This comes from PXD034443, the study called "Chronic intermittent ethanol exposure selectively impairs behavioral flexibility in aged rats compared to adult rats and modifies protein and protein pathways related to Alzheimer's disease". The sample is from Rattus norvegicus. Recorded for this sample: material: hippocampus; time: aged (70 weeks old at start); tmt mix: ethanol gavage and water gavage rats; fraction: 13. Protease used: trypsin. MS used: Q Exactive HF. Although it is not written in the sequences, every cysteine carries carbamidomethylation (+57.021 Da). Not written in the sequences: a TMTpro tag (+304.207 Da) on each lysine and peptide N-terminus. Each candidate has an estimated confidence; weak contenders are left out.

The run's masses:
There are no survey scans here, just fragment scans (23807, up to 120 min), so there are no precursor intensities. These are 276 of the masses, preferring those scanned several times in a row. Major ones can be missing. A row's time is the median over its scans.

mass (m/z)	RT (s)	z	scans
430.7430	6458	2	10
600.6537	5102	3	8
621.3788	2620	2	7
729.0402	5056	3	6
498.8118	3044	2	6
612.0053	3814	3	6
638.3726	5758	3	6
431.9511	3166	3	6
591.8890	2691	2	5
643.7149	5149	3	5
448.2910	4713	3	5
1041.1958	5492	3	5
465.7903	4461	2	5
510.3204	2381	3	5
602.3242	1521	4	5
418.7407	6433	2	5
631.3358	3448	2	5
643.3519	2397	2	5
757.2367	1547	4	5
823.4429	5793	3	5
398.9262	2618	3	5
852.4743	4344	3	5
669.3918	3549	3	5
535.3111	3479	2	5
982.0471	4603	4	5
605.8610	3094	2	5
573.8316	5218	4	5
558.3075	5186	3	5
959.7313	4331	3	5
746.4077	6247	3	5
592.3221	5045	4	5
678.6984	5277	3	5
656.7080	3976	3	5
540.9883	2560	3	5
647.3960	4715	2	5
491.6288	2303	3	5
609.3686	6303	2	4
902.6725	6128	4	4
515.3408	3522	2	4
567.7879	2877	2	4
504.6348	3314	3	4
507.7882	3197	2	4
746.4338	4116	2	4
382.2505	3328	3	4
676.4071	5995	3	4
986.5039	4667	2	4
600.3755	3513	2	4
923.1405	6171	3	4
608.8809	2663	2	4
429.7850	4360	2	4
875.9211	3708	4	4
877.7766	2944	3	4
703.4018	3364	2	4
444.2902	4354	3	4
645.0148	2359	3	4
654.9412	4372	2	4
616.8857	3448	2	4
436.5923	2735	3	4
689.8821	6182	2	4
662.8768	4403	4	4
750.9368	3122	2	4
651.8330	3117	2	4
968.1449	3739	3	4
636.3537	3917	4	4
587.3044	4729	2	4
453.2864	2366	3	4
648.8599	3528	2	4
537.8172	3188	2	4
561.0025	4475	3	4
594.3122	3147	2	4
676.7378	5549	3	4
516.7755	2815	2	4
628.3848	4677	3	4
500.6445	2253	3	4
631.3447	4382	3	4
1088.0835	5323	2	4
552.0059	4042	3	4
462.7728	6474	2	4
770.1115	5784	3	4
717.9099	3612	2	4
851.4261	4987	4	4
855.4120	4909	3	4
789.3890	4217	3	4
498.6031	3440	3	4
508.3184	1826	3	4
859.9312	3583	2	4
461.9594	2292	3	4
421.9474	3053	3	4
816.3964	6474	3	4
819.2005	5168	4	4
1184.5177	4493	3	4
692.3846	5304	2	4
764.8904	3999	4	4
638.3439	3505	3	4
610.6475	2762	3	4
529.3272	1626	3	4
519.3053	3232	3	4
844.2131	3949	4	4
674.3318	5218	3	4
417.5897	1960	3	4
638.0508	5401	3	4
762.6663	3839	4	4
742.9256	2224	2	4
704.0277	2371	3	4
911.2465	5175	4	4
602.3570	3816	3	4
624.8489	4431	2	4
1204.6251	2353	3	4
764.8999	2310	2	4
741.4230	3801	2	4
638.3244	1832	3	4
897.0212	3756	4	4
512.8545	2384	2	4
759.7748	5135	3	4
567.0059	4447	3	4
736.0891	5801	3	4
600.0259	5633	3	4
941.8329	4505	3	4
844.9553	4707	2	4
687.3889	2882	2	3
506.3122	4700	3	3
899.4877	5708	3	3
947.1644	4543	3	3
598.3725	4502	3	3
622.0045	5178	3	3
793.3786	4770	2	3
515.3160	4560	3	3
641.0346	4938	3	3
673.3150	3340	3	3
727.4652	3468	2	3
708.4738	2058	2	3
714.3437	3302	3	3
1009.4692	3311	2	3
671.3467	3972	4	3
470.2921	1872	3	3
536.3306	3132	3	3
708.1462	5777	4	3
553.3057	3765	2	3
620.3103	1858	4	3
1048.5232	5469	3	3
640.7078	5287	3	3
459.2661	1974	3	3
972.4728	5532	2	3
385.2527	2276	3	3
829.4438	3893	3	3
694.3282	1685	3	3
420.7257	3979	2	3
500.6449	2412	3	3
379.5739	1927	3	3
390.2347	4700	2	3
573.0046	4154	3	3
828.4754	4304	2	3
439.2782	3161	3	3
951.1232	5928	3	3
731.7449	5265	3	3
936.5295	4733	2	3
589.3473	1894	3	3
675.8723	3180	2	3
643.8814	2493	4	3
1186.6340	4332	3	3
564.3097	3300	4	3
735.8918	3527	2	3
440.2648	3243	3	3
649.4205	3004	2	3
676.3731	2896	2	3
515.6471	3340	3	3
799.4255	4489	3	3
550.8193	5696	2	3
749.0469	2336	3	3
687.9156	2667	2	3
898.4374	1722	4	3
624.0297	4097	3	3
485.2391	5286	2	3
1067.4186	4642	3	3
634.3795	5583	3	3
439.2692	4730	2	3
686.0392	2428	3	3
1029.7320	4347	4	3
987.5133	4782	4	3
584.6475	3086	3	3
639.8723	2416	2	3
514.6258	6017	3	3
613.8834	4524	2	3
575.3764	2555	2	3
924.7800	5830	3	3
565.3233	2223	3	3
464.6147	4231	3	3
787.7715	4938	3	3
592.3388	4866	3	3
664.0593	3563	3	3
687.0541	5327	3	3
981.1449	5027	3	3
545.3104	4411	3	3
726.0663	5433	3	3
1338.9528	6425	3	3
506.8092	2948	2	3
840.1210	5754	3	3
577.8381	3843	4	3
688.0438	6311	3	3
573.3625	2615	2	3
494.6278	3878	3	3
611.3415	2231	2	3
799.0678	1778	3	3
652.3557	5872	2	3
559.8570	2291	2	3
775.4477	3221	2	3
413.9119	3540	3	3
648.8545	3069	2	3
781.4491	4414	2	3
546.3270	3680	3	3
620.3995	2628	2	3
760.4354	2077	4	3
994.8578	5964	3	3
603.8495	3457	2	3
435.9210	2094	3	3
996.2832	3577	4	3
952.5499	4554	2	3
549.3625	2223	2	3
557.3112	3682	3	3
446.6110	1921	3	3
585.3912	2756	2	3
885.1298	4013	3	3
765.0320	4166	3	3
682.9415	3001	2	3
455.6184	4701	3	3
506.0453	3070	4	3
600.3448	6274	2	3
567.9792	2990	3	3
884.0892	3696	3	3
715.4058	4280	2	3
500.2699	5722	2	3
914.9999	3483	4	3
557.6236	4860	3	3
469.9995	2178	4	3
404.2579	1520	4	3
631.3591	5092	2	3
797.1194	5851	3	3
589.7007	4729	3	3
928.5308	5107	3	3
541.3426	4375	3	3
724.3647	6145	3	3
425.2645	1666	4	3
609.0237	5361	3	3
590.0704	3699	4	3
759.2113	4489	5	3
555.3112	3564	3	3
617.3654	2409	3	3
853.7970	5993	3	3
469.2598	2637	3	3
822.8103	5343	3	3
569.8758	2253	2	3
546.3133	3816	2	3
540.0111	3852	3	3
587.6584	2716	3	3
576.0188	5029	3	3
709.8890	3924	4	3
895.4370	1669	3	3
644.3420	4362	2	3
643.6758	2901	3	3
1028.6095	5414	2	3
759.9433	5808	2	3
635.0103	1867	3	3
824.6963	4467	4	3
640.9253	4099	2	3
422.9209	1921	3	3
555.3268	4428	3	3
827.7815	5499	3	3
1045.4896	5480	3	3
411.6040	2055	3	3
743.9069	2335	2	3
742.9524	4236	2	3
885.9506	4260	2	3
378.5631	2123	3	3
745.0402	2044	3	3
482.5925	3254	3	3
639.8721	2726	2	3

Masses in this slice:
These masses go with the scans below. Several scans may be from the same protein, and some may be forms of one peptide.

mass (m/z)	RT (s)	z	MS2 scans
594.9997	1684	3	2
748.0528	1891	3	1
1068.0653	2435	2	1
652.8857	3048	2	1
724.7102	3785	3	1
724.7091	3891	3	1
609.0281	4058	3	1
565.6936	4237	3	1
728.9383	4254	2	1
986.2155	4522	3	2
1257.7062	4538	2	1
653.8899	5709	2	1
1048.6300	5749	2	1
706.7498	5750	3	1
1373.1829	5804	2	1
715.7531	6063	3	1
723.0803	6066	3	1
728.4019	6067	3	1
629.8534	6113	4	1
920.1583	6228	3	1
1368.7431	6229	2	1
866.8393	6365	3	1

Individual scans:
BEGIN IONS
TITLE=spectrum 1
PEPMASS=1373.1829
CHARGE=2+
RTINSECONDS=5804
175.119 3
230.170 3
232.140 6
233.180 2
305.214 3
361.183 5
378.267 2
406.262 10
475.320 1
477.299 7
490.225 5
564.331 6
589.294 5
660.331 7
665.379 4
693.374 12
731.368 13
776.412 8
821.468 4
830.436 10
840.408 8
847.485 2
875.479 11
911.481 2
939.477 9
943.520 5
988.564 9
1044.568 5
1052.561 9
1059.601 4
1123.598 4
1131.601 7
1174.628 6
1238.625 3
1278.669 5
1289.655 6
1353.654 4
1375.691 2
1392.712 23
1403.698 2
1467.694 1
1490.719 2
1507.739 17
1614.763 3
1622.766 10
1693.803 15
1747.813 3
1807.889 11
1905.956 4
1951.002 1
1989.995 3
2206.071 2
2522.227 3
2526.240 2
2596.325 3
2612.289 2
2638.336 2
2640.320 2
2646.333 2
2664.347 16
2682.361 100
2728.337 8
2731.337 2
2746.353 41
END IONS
Best match: TASEM[+15.9949]VLADDNFSTIVAAVEEGR, 99%
Protein: Sarcoplasmic/endoplasmic reticulum calcium ATPase 2 (Atp2a2, P11507) (or a close relative)
Fragment matches: 175.119: y1, 232.140: y2, 305.214: whole tag, 361.183: y3, 378.267: a1, 406.262: b1, 477.299: b2, 490.225: y4, 564.331: b3, 589.294: y5, 660.331: y6, 665.379: a4, 693.374: b4, 731.368: y7, 776.412: b5-CH4SO, 830.436: y8, 840.408: b5, 875.479: b6-CH4SO, 911.481: a6, 939.477: b6, 943.520: y9, 988.564: b7-CH4SO, 1044.568: y10, 1052.561: b7, 1059.601: b8-CH4SO, 1123.598: b8, 1131.601: y11, 1174.628: b9-CH4SO, 1238.625: b9, 1278.669: y12, 1289.655: b10-CH4SO, 1353.654: b10, 1375.691: y13-NH3, 1392.712: y13, 1403.698: b11-CH4SO, 1467.694: b11, 1490.719: y14-NH3, 1507.739: y14, 1614.763: b12, 1622.766: y15, 1693.803: y16, 1905.956: y18, 1951.002: b16-CH4SO

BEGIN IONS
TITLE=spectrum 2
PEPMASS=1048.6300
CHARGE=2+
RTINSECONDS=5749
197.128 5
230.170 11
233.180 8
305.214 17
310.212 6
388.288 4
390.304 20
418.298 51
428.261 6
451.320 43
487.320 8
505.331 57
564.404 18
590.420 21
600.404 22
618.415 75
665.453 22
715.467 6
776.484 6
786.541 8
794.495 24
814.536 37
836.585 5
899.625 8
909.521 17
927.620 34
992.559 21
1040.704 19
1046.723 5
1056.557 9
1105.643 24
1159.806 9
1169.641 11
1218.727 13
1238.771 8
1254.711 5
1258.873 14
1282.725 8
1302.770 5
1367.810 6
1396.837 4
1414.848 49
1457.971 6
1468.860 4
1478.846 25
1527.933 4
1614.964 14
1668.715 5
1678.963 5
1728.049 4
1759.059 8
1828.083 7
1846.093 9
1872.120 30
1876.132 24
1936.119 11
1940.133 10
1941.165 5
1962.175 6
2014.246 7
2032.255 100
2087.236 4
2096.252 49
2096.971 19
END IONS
Best match: ISLPVILM[+15.9949]DETLK, 99%
Protein: Sarcoplasmic/endoplasmic reticulum calcium ATPase 2 (Atp2a2, P11507)
Fragment matches: 197.128: int PV, 305.214: whole tag, 310.212: int LPV, 390.304: a1, 418.298: b1, 451.320: y1, 487.320: b2-H2O, 505.331: b2, 564.404: y2, 590.420: a3, 600.404: b3-H2O, 618.415: b3, 665.453: y3, 715.467: b4, 776.484: y4-H2O, 786.541: a5, 794.495: y4, 814.536: b5, 899.625: a6, 909.521: y5, 927.620: b6, 992.559: y6-CH4SO, 1040.704: b7, 1056.557: y6, 1105.643: y7-CH4SO, 1169.641: y7, 1218.727: y8-CH4SO, 1238.771: b9-CH4SO, 1282.725: y8, 1302.770: b9, 1367.810: b10-CH4SO, 1414.848: y10-CH4SO, 1468.860: b11-CH4SO, 1478.846: y10, 1527.933: y11-CH4SO, 1614.964: y12-CH4SO, 1678.963: y12, 2096.252: precursor

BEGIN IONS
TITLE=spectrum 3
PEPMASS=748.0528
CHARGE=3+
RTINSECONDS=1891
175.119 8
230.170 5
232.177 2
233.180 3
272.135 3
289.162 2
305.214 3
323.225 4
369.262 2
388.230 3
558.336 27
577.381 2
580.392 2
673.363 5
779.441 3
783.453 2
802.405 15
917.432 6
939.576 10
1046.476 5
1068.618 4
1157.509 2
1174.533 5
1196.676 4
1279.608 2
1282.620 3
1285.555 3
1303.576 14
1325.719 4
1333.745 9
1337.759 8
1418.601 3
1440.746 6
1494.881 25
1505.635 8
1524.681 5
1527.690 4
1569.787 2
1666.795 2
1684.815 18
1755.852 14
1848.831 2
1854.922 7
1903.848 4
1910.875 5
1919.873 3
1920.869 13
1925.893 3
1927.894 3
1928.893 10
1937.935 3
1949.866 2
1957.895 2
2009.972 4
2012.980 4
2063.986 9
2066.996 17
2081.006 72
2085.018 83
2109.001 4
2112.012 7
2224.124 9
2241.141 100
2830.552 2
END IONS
Best match: KSDEQEDEDAVVNR, 99%
Protein: Limb development membrane protein 1 (Lmbr1, A0A0G2K4B6)
Fragment matches: 175.119: y1, 272.135: y2-NH3, 289.162: y2, 305.214: whole tag, 369.262: b1++, 388.230: y3, 558.336: y5, 673.363: y6, 802.405: y7, 917.432: y8, 939.576: b3, 1046.476: y9, 1068.618: b4, 1157.509: y10-NH3, 1174.533: y10, 1196.676: b5, 1285.555: y11-H2O, 1303.576: y11, 1325.719: b6, 1418.601: y12, 1440.746: b7, 1505.635: y13, 1569.787: b8, 1666.795: b9-H2O, 1684.815: b9, 1755.852: b10, 1854.922: b11

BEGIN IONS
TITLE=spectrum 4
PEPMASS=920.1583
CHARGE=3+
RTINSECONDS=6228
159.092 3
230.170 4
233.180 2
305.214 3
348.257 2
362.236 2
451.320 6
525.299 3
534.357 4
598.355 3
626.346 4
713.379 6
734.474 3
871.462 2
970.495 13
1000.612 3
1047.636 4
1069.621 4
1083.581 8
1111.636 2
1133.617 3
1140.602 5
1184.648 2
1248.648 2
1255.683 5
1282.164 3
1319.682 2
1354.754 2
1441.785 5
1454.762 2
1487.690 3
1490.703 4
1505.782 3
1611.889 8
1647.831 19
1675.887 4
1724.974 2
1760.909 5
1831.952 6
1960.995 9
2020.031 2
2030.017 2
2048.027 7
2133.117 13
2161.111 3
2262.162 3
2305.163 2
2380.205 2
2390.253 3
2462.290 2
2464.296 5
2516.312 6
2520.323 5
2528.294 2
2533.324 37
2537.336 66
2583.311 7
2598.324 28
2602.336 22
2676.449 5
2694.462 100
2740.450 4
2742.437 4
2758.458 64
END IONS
Best match: GYTSWAIGLSVADLAESIM[+15.9949]K plus a sodium ion in place of a proton (+21.982 Da), site not determined, 90%
Protein: L-lactate dehydrogenase A chain (Ldha, P04642)
Fragment matches: 159.092: imm. W, 305.214: whole tag, 362.236: b1, 451.320: y1, 525.299: b2, 534.357: y2-CH4SO, 598.355: y2, 626.346: b3, 713.379: b4, 734.474: y4-CH4SO, 970.495: b6, 1047.636: y7-CH4SO, 1083.581: b7, 1111.636: y7, 1140.602: b8, 1184.648: y8-CH4SO, 1248.648: y8, 1255.683: y9-CH4SO, 1319.682: y9, 1354.754: y10-CH4SO, 1441.785: y11-CH4SO, 1505.782: y11, 1611.889: y13-CH4SO, 1647.831: b13, 1675.887: y13, 1724.974: y14-CH4SO, 1760.909: b14, 1831.952: b15, 1960.995: b16, 2020.031: a17, 2030.017: b17-H2O, 2048.027: b17, 2133.117: y17, 2161.111: b18, 2380.205: y19-NH3, 2758.458: precursor

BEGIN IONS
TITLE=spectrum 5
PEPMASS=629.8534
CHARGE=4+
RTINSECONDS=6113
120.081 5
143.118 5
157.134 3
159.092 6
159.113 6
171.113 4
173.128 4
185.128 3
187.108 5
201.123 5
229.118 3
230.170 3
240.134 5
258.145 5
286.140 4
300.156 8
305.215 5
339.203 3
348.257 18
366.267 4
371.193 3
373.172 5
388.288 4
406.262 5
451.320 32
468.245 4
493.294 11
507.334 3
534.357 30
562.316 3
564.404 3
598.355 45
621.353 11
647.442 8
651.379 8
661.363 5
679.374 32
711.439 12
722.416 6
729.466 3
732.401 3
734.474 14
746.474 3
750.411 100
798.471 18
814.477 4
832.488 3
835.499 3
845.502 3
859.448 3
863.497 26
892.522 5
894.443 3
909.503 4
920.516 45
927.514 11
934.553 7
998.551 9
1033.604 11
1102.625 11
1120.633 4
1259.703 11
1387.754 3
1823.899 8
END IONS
Best match: TSWAIGLSVADLAESIM[+15.9949]K, 99%
Protein: L-lactate dehydrogenase A chain (Ldha, P04642)
Fragment matches: 143.118: int IG-CO, 157.134: int AI-CO, 159.092: imm. W, 159.113: int SV-CO, 171.113: int IG, 173.128: int LS-CO, 185.128: int AI, 187.108: int SV, 201.123: int LS, 229.118: int DL, 240.134: int GLS-H2O, 258.145: int GLS, 286.140: int VAD, 300.156: int ADL, 305.215: whole tag, 371.193: int ADLA, 373.172: int SVAD, 406.262: b1, 451.320: y1, 493.294: b2, 534.357: y2-CH4SO, 598.355: y2, 647.442: y3-CH4SO, 651.379: a3, 661.363: b3-H2O, 679.374: b3, 711.439: y3, 722.416: a4, 732.401: b4-H2O, 734.474: y4-CH4SO, 750.411: b4, 798.471: y4, 835.499: a5, 863.497: b5, 892.522: a6, 909.503: y5-H2O, 920.516: b6, 927.514: y5, 934.553: y6-CH4SO, 998.551: y6, 1033.604: b7, 1102.625: b8-H2O, 1120.633: b8, 1387.754: b11-H2O

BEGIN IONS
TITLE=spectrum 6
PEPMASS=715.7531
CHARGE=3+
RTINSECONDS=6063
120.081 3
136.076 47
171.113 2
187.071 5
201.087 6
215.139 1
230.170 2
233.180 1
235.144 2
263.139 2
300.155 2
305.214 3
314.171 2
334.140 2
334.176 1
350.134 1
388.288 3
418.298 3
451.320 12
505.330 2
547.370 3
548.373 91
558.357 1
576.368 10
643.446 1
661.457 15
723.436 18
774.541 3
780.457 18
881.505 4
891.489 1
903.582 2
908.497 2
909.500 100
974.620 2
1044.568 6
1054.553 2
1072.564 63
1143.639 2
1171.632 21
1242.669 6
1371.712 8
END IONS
Best match: LSAFGEYVAEILPK, 99%
Protein: NADH dehydrogenase [ubiquinone] iron-sulfur protein 3, mitochondrial (Ndufs3, D3ZG43)
Fragment matches: 120.081: imm. F, 136.076: imm. Y, 171.113: int VA, 187.071: int GE, 201.087: int AE, 235.144: int YV-CO, 263.139: int YV, 300.155: int VAE, 305.214: whole tag, 314.171: int AEI, 334.140: int FGE, 334.176: int YVA, 350.134: int GEY, 418.298: b1, 451.320: y1, 505.330: b2, 548.373: y2, 558.357: b3-H2O, 576.368: b3, 643.446: y3-H2O, 661.457: y3, 723.436: b4, 774.541: y4, 780.457: b5, 881.505: a6, 891.489: b6-H2O, 903.582: y5, 909.500: b6, 974.620: y6, 1044.568: a7, 1054.553: b7-H2O, 1072.564: b7, 1143.639: a8, 1171.632: b8, 1242.669: b9, 1371.712: b10

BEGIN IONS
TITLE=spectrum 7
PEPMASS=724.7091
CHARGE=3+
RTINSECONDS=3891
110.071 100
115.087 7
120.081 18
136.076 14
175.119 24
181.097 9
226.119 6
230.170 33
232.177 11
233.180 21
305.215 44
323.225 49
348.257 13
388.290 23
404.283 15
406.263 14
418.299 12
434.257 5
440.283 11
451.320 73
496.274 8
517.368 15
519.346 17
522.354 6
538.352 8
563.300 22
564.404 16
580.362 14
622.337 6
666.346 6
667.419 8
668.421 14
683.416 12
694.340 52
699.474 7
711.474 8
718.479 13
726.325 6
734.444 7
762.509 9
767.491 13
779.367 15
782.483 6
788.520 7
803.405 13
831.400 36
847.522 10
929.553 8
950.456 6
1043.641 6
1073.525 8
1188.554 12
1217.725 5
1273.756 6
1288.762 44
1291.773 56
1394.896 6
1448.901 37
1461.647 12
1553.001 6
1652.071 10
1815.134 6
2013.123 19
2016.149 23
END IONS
Best match: EEMHLEDSAN[+0.9840]FIK, 95%
Protein: Sarcoplasmic/endoplasmic reticulum calcium ATPase 2 (Atp2a2, P11507)
Fragment matches: 110.071: imm. H, 120.081: imm. F, 305.215: whole tag, 406.263: a1, 434.257: b1, 451.320: y1, 563.300: b2, 564.404: y2, 666.346: a3, 694.340: b3, 711.474: y3, 803.405: a4, 831.400: b4, 1073.525: b6, 1188.554: b7, 1461.647: b10

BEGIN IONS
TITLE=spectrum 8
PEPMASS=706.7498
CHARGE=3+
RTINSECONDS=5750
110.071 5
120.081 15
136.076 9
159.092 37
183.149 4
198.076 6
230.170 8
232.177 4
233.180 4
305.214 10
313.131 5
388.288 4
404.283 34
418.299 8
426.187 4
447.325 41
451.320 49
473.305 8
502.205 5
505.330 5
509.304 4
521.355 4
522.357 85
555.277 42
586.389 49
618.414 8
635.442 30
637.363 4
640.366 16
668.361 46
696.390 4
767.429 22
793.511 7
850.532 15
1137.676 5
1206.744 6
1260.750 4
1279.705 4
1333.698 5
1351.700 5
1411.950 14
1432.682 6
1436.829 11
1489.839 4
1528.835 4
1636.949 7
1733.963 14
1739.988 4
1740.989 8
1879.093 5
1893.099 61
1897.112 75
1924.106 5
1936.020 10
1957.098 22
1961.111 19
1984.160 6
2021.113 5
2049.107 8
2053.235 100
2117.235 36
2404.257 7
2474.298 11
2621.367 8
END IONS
Best match: no reliable match

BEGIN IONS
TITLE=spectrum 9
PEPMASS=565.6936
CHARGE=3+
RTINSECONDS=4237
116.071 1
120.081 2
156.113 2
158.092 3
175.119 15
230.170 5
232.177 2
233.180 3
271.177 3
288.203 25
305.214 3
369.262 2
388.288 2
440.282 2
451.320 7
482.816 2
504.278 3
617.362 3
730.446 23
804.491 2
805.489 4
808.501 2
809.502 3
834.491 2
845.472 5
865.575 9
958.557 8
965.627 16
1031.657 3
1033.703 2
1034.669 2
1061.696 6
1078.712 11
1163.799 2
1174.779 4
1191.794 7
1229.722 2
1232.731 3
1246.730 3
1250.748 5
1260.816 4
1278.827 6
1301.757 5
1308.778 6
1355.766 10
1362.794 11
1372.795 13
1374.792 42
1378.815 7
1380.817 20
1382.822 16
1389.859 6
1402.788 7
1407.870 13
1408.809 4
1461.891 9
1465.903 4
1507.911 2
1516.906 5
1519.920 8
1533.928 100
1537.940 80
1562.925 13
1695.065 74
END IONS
Best match: KLDLISELR, 99%
Protein: WASH complex subunit 4 (Washc4, A0ABK0LHS6)
Fragment matches: 158.092: y1-NH3, 175.119: y1, 271.177: y2-NH3, 288.203: y2, 305.214: whole tag, 369.262: b1++, 504.278: y4, 617.362: y5, 730.446: y6, 845.472: y7, 958.557: y8, 965.627: b3, 1078.712: b4, 1163.799: a5, 1174.779: b5-NH3, 1191.794: b5, 1260.816: b6-H2O, 1278.827: b6, 1389.859: b7-H2O, 1407.870: b7, 1695.065: precursor

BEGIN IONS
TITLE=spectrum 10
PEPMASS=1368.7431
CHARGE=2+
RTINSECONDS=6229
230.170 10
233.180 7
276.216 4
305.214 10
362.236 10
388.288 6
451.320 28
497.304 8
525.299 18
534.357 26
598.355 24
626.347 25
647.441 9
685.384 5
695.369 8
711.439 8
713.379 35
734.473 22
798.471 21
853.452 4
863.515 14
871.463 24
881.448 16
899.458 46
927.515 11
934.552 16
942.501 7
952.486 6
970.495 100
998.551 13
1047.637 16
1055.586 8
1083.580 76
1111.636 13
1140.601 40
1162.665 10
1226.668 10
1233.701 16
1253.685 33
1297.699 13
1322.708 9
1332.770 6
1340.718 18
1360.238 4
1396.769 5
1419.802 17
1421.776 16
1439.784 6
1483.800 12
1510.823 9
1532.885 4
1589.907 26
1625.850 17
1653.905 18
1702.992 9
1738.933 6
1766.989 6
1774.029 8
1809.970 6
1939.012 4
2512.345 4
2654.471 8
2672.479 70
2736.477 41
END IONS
Compared with scan 4, this peptide measures about 21.98 Da lighter. Shared peaks include that scan's b3, b4, b6, b7, b8, y1, y2 and y7. Moved by the same mass: that scan's b13 to 1625.850, b14 to 1738.933, b15 to 1809.970, b16 to 1939.012, y8 to 1226.668.
Best match: GYTSWAIGLSVADLAESIM[+15.9949]K, 99%
Protein: L-lactate dehydrogenase A chain (Ldha, P04642)
Fragment matches: 305.214: whole tag, 362.236: b1, 451.320: y1, 497.304: a2, 525.299: b2, 534.357: y2-CH4SO, 598.355: y2, 626.347: b3, 647.441: y3-CH4SO, 685.384: a4, 695.369: b4-H2O, 711.439: y3, 713.379: b4, 734.473: y4-CH4SO, 798.471: y4, 863.515: y5-CH4SO, 871.463: a5, 881.448: b5-H2O, 899.458: b5, 927.515: y5, 934.552: y6-CH4SO, 942.501: a6, 952.486: b6-H2O, 970.495: b6, 998.551: y6, 1047.637: y7-CH4SO, 1055.586: a7, 1083.580: b7, 1111.636: y7, 1140.601: b8, 1162.665: y8-CH4SO, 1226.668: y8, 1233.701: y9-CH4SO, 1253.685: b9, 1297.699: y9, 1322.708: b10-H2O, 1332.770: y10-CH4SO, 1340.718: b10, 1360.238: precursor-NH3++, 1396.769: y10, 1419.802: y11-CH4SO, 1421.776: b11-H2O, 1439.784: b11, 1483.800: y11, 1510.823: b12, 1532.885: y12-CH4SO, 1589.907: y13-CH4SO, 1625.850: b13, 1653.905: y13, 1702.992: y14-CH4SO, 1738.933: b14, 1766.989: y14, 1774.029: y15-CH4SO, 1809.970: b15, 1939.012: b16, 2736.477: precursor

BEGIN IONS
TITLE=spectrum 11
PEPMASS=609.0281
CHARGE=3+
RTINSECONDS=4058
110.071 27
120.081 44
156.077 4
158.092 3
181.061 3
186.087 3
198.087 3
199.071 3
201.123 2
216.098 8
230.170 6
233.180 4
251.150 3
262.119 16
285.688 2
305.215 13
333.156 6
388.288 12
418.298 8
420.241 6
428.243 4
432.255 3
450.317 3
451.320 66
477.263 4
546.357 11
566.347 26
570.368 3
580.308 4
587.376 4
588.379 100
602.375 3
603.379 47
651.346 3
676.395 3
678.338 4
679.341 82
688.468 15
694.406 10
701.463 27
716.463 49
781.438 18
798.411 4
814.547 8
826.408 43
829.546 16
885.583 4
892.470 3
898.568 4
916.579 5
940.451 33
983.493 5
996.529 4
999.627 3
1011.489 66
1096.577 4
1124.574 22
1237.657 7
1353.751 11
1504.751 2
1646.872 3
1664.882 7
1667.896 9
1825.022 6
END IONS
Best match: LQGILSQSQDK, 99%
Protein: Golgin subfamily A member 4 (Golga4, Q5U4E6)
Fragment matches: 305.215: whole tag, 418.298: b1, 451.320: y1, 546.357: b2, 566.347: y2, 603.379: b3, 676.395: y3-H2O, 688.468: a4, 694.406: y3, 716.463: b4, 781.438: y4, 829.546: b5, 892.470: y5-NH3, 898.568: b6-H2O, 916.579: b6, 996.529: y6
Probably mixed in: DGMAFNALIHK, charge 3, m/z 609.01; its peaks: 477.263: b2, 588.379: y2, 679.341: b4, 701.463: y3, 814.547: y4, 826.408: b5, 885.583: y5, 940.451: b6, 999.627: y6, 1011.489: b7, 1124.574: b8, 1237.657: b9

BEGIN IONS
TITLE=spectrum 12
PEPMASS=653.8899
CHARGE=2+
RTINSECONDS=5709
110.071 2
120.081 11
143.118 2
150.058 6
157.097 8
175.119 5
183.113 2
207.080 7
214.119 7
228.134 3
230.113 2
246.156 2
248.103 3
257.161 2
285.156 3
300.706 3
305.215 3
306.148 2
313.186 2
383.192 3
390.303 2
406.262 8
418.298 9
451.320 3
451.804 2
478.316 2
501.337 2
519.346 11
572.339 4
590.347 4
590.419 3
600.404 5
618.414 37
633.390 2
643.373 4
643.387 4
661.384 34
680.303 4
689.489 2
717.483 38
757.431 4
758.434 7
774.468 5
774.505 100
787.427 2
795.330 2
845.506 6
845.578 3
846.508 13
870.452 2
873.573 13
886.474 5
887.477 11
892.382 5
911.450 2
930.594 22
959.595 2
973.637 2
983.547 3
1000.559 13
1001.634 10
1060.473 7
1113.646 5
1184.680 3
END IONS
Best match: ITVVGVGAVGM, 99%
Protein: L-lactate dehydrogenase A chain (Ldha, P04642)
Fragment matches: 150.058: y1, 157.097: int VG, 207.080: y2, 214.119: int GVG, 228.134: int VGA, 285.156: int GVGA, 305.215: whole tag, 306.148: y3, 313.186: int VGVG, 390.303: a1, 418.298: b1, 501.337: b2-H2O, 519.346: b2, 590.419: a3, 600.404: b3-H2O, 618.414: b3, 689.489: a4, 717.483: b4, 774.505: b5, 845.578: a6, 873.573: b6, 930.594: b7, 973.637: a8, 1001.634: b8

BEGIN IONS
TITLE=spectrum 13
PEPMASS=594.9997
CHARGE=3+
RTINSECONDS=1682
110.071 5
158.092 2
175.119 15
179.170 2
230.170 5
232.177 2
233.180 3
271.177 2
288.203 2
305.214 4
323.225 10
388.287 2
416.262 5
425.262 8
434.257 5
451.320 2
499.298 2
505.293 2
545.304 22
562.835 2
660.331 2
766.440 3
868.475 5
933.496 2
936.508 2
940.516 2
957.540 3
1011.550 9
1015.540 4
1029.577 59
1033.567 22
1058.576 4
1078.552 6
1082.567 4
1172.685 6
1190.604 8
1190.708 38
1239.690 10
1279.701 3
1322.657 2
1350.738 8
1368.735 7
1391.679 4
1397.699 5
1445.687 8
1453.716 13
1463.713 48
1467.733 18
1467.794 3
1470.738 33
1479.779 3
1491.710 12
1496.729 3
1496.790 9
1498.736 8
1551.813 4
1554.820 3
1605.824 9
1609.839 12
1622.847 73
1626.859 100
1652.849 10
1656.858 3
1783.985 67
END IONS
Best match: EAGEKDEQIR, 90%
Protein: Golgin subfamily A member 4 (Golga4, Q5U4E6)
Fragment matches: 158.092: y1-NH3, 175.119: y1, 271.177: y2-NH3, 288.203: y2, 305.214: whole tag, 416.262: y3, 434.257: b1, 505.293: b2, 545.304: y4, 660.331: y5

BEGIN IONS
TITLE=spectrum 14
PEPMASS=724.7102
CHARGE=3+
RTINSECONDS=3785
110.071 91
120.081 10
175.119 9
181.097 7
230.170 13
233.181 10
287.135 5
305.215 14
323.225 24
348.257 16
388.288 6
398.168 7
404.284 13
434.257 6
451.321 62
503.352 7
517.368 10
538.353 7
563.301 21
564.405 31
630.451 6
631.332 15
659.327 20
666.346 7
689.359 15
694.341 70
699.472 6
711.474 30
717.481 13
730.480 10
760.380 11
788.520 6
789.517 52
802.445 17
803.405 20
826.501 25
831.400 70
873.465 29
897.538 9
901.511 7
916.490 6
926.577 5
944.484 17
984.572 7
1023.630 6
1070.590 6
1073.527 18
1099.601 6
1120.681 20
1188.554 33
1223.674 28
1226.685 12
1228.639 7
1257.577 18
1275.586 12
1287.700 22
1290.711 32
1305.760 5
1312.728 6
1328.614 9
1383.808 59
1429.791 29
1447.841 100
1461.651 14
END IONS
The same precursor as scan 7, but 2 min earlier. The peaks in common include that scan's b3, b4, b6, b7, b10, y1, y2 and y3.
Best match: EEMHLEDSAN[+0.9840]FIK, 99%
Protein: Sarcoplasmic/endoplasmic reticulum calcium ATPase 2 (Atp2a2, P11507)
Fragment matches: 110.071: imm. H, 120.081: imm. F, 305.215: whole tag, 434.257: b1, 451.321: y1, 563.301: b2, 564.405: y2, 666.346: a3, 694.341: b3, 711.474: y3, 803.405: a4, 826.501: y4, 831.400: b4, 897.538: y5, 916.490: a5, 944.484: b5, 984.572: y6, 1073.527: b6, 1099.601: y7, 1188.554: b7, 1228.639: y8, 1257.577: b8-H2O, 1275.586: b8, 1328.614: b9-H2O, 1461.651: b10

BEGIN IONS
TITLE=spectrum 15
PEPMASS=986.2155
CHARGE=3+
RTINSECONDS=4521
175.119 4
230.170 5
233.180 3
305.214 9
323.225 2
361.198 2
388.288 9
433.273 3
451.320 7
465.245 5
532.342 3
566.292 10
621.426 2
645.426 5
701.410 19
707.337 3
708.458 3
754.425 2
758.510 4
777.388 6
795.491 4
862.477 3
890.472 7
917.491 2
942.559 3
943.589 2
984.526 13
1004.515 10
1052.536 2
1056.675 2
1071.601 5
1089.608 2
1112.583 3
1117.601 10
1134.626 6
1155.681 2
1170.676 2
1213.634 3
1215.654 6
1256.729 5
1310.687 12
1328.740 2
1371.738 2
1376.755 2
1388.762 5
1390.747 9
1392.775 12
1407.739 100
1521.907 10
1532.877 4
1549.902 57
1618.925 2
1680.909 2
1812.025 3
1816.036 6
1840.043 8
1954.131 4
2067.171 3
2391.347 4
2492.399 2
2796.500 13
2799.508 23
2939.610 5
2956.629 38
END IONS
Best match: CTPNINLKPPTQPADQLVWR, 99%
Protein: 85/88 kDa calcium-independent phospholipase A2 (Pla2g6, P97570)
Fragment matches: 175.119: y1, 305.214: whole tag, 361.198: y2, 465.245: b1, 566.292: b2, 701.410: y5, 777.388: b4, 862.477: a5, 890.472: b5, 984.526: y8, 1004.515: b6, 1089.608: a7, 1112.583: y9, 1117.601: b7, 1213.634: y10, 1310.687: y11, 1407.739: y12, 1521.907: a8, 1532.877: b8-NH3, 1549.902: b8, 1840.043: y13, 2067.171: y15, 2391.347: y18, 2492.399: y19, 2956.629: precursor

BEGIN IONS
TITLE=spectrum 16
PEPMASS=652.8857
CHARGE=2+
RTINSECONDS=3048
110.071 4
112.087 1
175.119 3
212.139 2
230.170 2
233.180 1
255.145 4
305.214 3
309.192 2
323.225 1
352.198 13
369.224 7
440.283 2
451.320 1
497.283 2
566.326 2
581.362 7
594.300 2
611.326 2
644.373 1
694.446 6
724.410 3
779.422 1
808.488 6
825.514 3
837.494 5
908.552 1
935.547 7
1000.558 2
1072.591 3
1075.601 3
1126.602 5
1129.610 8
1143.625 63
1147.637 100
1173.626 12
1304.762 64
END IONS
Best match: YLLNQPPR, 99%
Protein: Arachidonate--CoA ligase (Slc27a4, A6JTS4)
Fragment matches: 112.087: imm. R-NH3, 175.119: y1, 255.145: y2-NH3, 305.214: whole tag, 352.198: y3-NH3, 369.224: y3, 440.283: a1, 497.283: y4, 581.362: b2, 594.300: y5-NH3, 611.326: y5, 644.373: precursor-NH3++, 694.446: b3, 724.410: y6, 808.488: b4, 837.494: y7, 1304.762: precursor

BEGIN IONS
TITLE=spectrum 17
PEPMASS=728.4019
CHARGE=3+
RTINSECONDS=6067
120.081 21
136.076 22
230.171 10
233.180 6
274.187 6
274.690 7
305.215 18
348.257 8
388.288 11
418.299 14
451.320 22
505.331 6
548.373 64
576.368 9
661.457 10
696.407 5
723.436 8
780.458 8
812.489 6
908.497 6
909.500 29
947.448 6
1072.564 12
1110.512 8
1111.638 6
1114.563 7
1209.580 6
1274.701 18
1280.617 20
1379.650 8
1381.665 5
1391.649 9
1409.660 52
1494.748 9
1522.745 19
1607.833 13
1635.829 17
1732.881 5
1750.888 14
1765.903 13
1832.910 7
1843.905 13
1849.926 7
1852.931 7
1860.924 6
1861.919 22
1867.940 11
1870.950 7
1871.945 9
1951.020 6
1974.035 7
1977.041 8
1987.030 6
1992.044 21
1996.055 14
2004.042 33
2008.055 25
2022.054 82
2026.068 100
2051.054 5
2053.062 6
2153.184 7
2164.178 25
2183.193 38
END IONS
Best match: unassigned

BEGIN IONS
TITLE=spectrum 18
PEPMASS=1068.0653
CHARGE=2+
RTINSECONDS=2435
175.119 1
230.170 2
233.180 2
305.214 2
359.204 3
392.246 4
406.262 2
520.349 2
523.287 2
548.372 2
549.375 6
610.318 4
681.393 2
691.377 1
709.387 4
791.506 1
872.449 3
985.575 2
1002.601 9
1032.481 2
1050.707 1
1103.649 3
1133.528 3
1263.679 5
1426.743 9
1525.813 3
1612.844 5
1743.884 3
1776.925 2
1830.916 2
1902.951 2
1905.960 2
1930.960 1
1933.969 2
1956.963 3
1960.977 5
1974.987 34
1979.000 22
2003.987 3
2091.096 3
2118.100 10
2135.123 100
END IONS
Best match: SMSVYCTPNKPSR, 99%
Protein: Sarcoplasmic/endoplasmic reticulum calcium ATPase 2 (Atp2a2, P11507)
Fragment matches: 175.119: y1, 305.214: whole tag, 359.204: y3, 392.246: b1, 523.287: b2, 610.318: b3, 681.393: a4, 691.377: b4-H2O, 709.387: b4, 791.506: y4, 872.449: b5, 985.575: y6-NH3, 1002.601: y6, 1032.481: b6, 1103.649: y7, 1133.528: b7, 1263.679: y8, 1426.743: y9, 1525.813: y10, 1612.844: y11, 1743.884: y12, 1776.925: b10, 2135.123: precursor

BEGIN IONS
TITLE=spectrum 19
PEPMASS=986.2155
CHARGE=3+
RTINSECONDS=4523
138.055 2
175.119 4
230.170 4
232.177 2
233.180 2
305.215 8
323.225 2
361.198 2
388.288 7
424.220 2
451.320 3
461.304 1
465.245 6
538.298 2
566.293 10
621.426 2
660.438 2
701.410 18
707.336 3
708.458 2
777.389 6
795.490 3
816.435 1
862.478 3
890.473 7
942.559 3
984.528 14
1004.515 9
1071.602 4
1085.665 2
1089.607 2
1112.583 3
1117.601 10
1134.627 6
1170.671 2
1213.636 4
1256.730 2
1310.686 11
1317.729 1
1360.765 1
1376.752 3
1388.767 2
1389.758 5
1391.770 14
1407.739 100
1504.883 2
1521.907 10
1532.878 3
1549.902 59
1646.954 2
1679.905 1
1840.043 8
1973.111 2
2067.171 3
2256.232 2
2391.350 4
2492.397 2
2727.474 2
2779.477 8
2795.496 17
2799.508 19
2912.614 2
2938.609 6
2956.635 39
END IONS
Same precursor as scan 15 and at about the same time. Recurring here: scan 15's y9, y10, y11, y12, y13, y15, y18 and y19.
Best match: CTPNINLKPPTQPADQLVWR, 99%
Protein: 85/88 kDa calcium-independent phospholipase A2 (Pla2g6, P97570)
Fragment matches: 175.119: y1, 305.215: whole tag, 361.198: y2, 424.220: int PPTQ, 465.245: b1, 538.298: a2, 566.293: b2, 660.438: int NLK, 701.410: y5, 777.389: b4, 816.435: y6, 862.478: a5, 890.473: b5, 984.528: y8, 1004.515: b6, 1089.607: a7, 1112.583: y9, 1117.601: b7, 1213.636: y10, 1310.686: y11, 1391.770: b19++, 1407.739: y12, 1521.907: a8, 1532.878: b8-NH3, 1549.902: b8, 1646.954: b9, 1840.043: y13, 1973.111: b12, 2067.171: y15, 2256.232: b15, 2391.350: y18, 2492.397: y19, 2956.635: precursor

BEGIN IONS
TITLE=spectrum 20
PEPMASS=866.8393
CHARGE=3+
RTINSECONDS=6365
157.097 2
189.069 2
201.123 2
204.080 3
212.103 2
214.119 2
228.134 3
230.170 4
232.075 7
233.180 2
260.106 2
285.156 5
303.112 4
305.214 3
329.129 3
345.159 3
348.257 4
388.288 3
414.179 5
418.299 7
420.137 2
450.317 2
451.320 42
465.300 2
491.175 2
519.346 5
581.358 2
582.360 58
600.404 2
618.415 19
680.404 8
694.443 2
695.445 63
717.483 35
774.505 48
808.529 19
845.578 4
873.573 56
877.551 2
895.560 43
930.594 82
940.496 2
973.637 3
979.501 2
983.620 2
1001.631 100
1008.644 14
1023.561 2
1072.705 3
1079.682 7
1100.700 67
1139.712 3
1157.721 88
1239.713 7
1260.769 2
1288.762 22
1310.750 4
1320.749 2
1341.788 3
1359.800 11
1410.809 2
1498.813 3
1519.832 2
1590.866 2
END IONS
Relative to scan 12, the neutral mass is about 1291.73 Da heavier. Shared peaks include scan 12's b1, b2, b3, b4, b5, b6, b7 and b8. Shifted by that mass: scan 12's y2 to 1498.813 (y11 here).
Best match: ITVVGVGAVGMACAISILMK, 99%
Protein: L-lactate dehydrogenase A chain (Ldha, P04642)
Fragment matches: 157.097: int VG, 189.069: int GM, 201.123: int TV, 204.080: int AC-CO, 214.119: int GVG, 228.134: int VGA, 232.075: int AC, 260.106: int GMA, 285.156: int GVGA, 303.112: int ACA, 305.214: whole tag, 345.159: int CAI, 418.299: b1, 420.137: int GMAC, 451.320: y1, 519.346: b2, 582.360: y2, 600.404: b3-H2O, 618.415: b3, 695.445: y3, 717.483: b4, 774.505: b5, 808.529: y4, 845.578: a6, 873.573: b6, 877.551: y5-H2O, 895.560: y5, 930.594: b7, 973.637: a8, 983.620: b8-H2O, 1001.631: b8, 1008.644: y6, 1072.705: a9, 1079.682: y7, 1100.700: b9, 1139.712: b10-H2O, 1157.721: b10, 1239.713: y8, 1260.769: a11, 1288.762: b11, 1310.750: y9, 1341.788: b12-H2O, 1359.800: b12, 1498.813: y11, 1519.832: b13, 1590.866: b14

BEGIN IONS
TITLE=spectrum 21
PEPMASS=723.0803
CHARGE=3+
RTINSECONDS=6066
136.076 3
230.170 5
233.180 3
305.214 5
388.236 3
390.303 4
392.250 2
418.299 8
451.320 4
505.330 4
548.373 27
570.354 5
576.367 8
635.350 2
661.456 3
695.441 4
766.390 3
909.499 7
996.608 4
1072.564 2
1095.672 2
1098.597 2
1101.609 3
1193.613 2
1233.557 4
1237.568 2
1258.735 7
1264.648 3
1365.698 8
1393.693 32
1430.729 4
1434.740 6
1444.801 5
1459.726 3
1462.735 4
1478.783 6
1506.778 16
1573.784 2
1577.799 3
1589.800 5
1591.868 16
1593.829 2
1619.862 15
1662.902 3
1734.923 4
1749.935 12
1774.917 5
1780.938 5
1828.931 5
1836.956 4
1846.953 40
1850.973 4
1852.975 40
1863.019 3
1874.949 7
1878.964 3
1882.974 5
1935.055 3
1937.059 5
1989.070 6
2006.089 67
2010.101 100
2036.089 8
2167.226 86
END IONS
Compared with scan 6, the neutral mass is about 21.98 Da heavier. The peaks in common include that scan's b1, b2, b3, b6, b7, y1, y2 and y3. Shifted by that mass: that scan's b10 to 1393.693, y6 to 996.608.
Best match: LSAFGEYVAEILPK plus a sodium ion in place of a proton (+21.982 Da), site not determined, 90%
Protein: NADH dehydrogenase [ubiquinone] iron-sulfur protein 3, mitochondrial (Ndufs3, D3ZG43)
Fragment matches: 136.076: imm. Y, 305.214: whole tag, 390.303: a1, 418.299: b1, 451.320: y1, 505.330: b2, 548.373: y2, 576.367: b3, 661.456: y3, 909.499: b6, 996.608: y6, 1072.564: b7, 1095.672: y7, 1258.735: y8, 1365.698: a10, 1393.693: b10, 1444.801: y10, 1478.783: a11, 1506.778: b11, 1591.868: y11, 1619.862: b12, 1662.902: y12, 1749.935: y13, 2167.226: precursor

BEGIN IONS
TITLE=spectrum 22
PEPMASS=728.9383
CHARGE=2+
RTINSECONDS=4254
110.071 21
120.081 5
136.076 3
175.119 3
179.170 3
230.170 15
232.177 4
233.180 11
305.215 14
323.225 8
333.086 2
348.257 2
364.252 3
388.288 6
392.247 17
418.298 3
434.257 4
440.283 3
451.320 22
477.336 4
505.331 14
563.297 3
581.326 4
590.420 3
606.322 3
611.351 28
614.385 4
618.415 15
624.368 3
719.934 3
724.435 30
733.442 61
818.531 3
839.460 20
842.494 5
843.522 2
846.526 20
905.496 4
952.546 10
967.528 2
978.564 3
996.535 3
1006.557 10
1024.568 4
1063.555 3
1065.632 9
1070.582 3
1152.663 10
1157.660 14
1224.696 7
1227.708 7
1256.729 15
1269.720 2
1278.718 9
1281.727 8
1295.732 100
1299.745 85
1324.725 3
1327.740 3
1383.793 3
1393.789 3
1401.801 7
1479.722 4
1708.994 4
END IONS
Best match: SLLDICK, 90%; SLLDLCK, 5%
The I/L forms fit the peaks equally well.
Protein: WASH complex subunit 4 (Washc4, A0ABK0LHS6)
Fragment matches (best match): 305.215: whole tag, 364.252: a1, 392.247: b1, 451.320: y1, 477.336: a2, 505.331: b2, 590.420: a3, 611.351: y2, 618.415: b3, 719.934: precursor-H2O++, 724.435: y3, 733.442: b4, 818.531: a5, 839.460: y4, 846.526: b5, 952.546: y5, 978.564: a6, 1006.557: b6, 1065.632: y6

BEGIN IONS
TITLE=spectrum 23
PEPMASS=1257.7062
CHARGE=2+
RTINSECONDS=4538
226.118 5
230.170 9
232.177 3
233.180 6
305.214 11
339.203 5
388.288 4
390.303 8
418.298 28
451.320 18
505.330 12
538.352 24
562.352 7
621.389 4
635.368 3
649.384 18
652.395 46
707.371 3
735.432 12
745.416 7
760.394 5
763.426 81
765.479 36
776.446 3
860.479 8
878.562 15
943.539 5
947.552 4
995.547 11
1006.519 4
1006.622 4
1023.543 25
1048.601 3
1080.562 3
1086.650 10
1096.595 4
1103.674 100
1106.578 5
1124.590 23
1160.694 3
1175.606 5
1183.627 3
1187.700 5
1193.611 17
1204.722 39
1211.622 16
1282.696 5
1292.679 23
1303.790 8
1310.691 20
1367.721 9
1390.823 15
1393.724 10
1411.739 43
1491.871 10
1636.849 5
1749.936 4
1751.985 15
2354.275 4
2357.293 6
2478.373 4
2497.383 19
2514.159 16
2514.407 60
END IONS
Best match: LSGSNPYTSVTPQIINSK, 99%
Protein: Alpha-actinin-4 (Actn4, Q9QXQ0)
Fragment matches: 226.118: int PQ, 305.214: whole tag, 339.203: int PQI, 390.303: a1, 418.298: b1, 451.320: y1, 505.330: b2, 538.352: y2, 562.352: b3, 621.389: a4, 635.368: y3-NH3, 649.384: b4, 652.395: y3, 735.432: a5, 745.416: b5-H2O, 763.426: b5, 765.479: y4, 860.479: b6, 878.562: y5, 995.547: a7, 1006.519: b7-NH3, 1006.622: y6, 1023.543: b7, 1086.650: y7-NH3, 1096.595: a8, 1103.674: y7, 1106.578: b8-H2O, 1124.590: b8, 1183.627: a9, 1187.700: y8-NH3, 1193.611: b9-H2O, 1204.722: y8, 1211.622: b9, 1282.696: a10, 1292.679: b10-H2O, 1303.790: y9, 1310.691: b10, 1390.823: y10, 1393.724: b11-H2O, 1411.739: b11, 1491.871: y11, 1636.849: b13, 1749.936: b14, 1751.985: y13, 2514.407: precursor

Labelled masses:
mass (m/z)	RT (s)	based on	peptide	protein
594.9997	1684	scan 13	EAGEKDEQIR	Golga4
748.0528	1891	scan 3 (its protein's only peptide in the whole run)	KSDEQEDEDAVVNR	Lmbr1 (rests on one peptide)
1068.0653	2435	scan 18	SMSVYCTPNKPSR	Atp2a2
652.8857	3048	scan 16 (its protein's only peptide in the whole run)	YLLNQPPR	Slc27a4 (rests on one peptide)
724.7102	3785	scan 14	EEMHLEDSAN[+0.9840]FIK	Atp2a2
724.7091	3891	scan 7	EEMHLEDSAN[+0.9840]FIK	Atp2a2
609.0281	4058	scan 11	LQGILSQSQDK	Golga4
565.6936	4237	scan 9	KLDLISELR	Washc4
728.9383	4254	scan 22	SLLDICK	Washc4
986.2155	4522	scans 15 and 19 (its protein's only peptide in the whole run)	CTPNINLKPPTQPADQLVWR	Pla2g6 (rests on one peptide)
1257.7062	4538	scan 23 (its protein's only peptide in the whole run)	LSGSNPYTSVTPQIINSK	Actn4 (rests on one peptide)
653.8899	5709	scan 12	ITVVGVGAVGM	Ldha
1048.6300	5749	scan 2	ISLPVILM[+15.9949]DETLK	Atp2a2
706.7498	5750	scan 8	unknown	-
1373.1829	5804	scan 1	TASEM[+15.9949]VLADDNFSTIVAAVEEGR	Atp2a2 (or a close relative)
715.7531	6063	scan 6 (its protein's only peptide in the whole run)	LSAFGEYVAEILPK	Ndufs3 (rests on one peptide)
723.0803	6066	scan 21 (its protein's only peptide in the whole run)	LSAFGEYVAEILPK, carrying a sodium ion in place of a proton (+21.982 Da) at an undetermined site	Ndufs3 (rests on one peptide)
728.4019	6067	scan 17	unknown	-
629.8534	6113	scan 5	TSWAIGLSVADLAESIM[+15.9949]K	Ldha
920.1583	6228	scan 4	GYTSWAIGLSVADLAESIM[+15.9949]K with a sodium ion in place of a proton (+21.982 Da) (unlocalised)	Ldha
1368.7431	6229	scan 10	GYTSWAIGLSVADLAESIM[+15.9949]K	Ldha
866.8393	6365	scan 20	ITVVGVGAVGMACAISILMK	Ldha

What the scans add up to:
- Scans 1, 2, 7, 14 and 18: 4 peptides of Sarcoplasmic/endoplasmic reticulum calcium ATPase 2 (Atp2a2, P11507). These scans cover residues 493-505, 573-585, 728-750 and 972-984 of its 1043 residues. 1 of the peptides could also come from a close relative.
- Scans 4, 5, 10, 12 and 20: 4 peptides of L-lactate dehydrogenase A chain (Ldha, P04642). These scans cover residues 23-42 and 246-265 of its 332 residues.
- Scans 9 and 22: 2 peptides of WASH complex subunit 4 (Washc4, A0ABK0LHS6). These scans cover residues 339-345 and 586-594 of its 1188 residues.
- Scans 11 and 13: 2 peptides of Golgin subfamily A member 4 (Golga4, Q5U4E6). These scans cover residues 206-216 and 1514-1523 of its 2259 residues.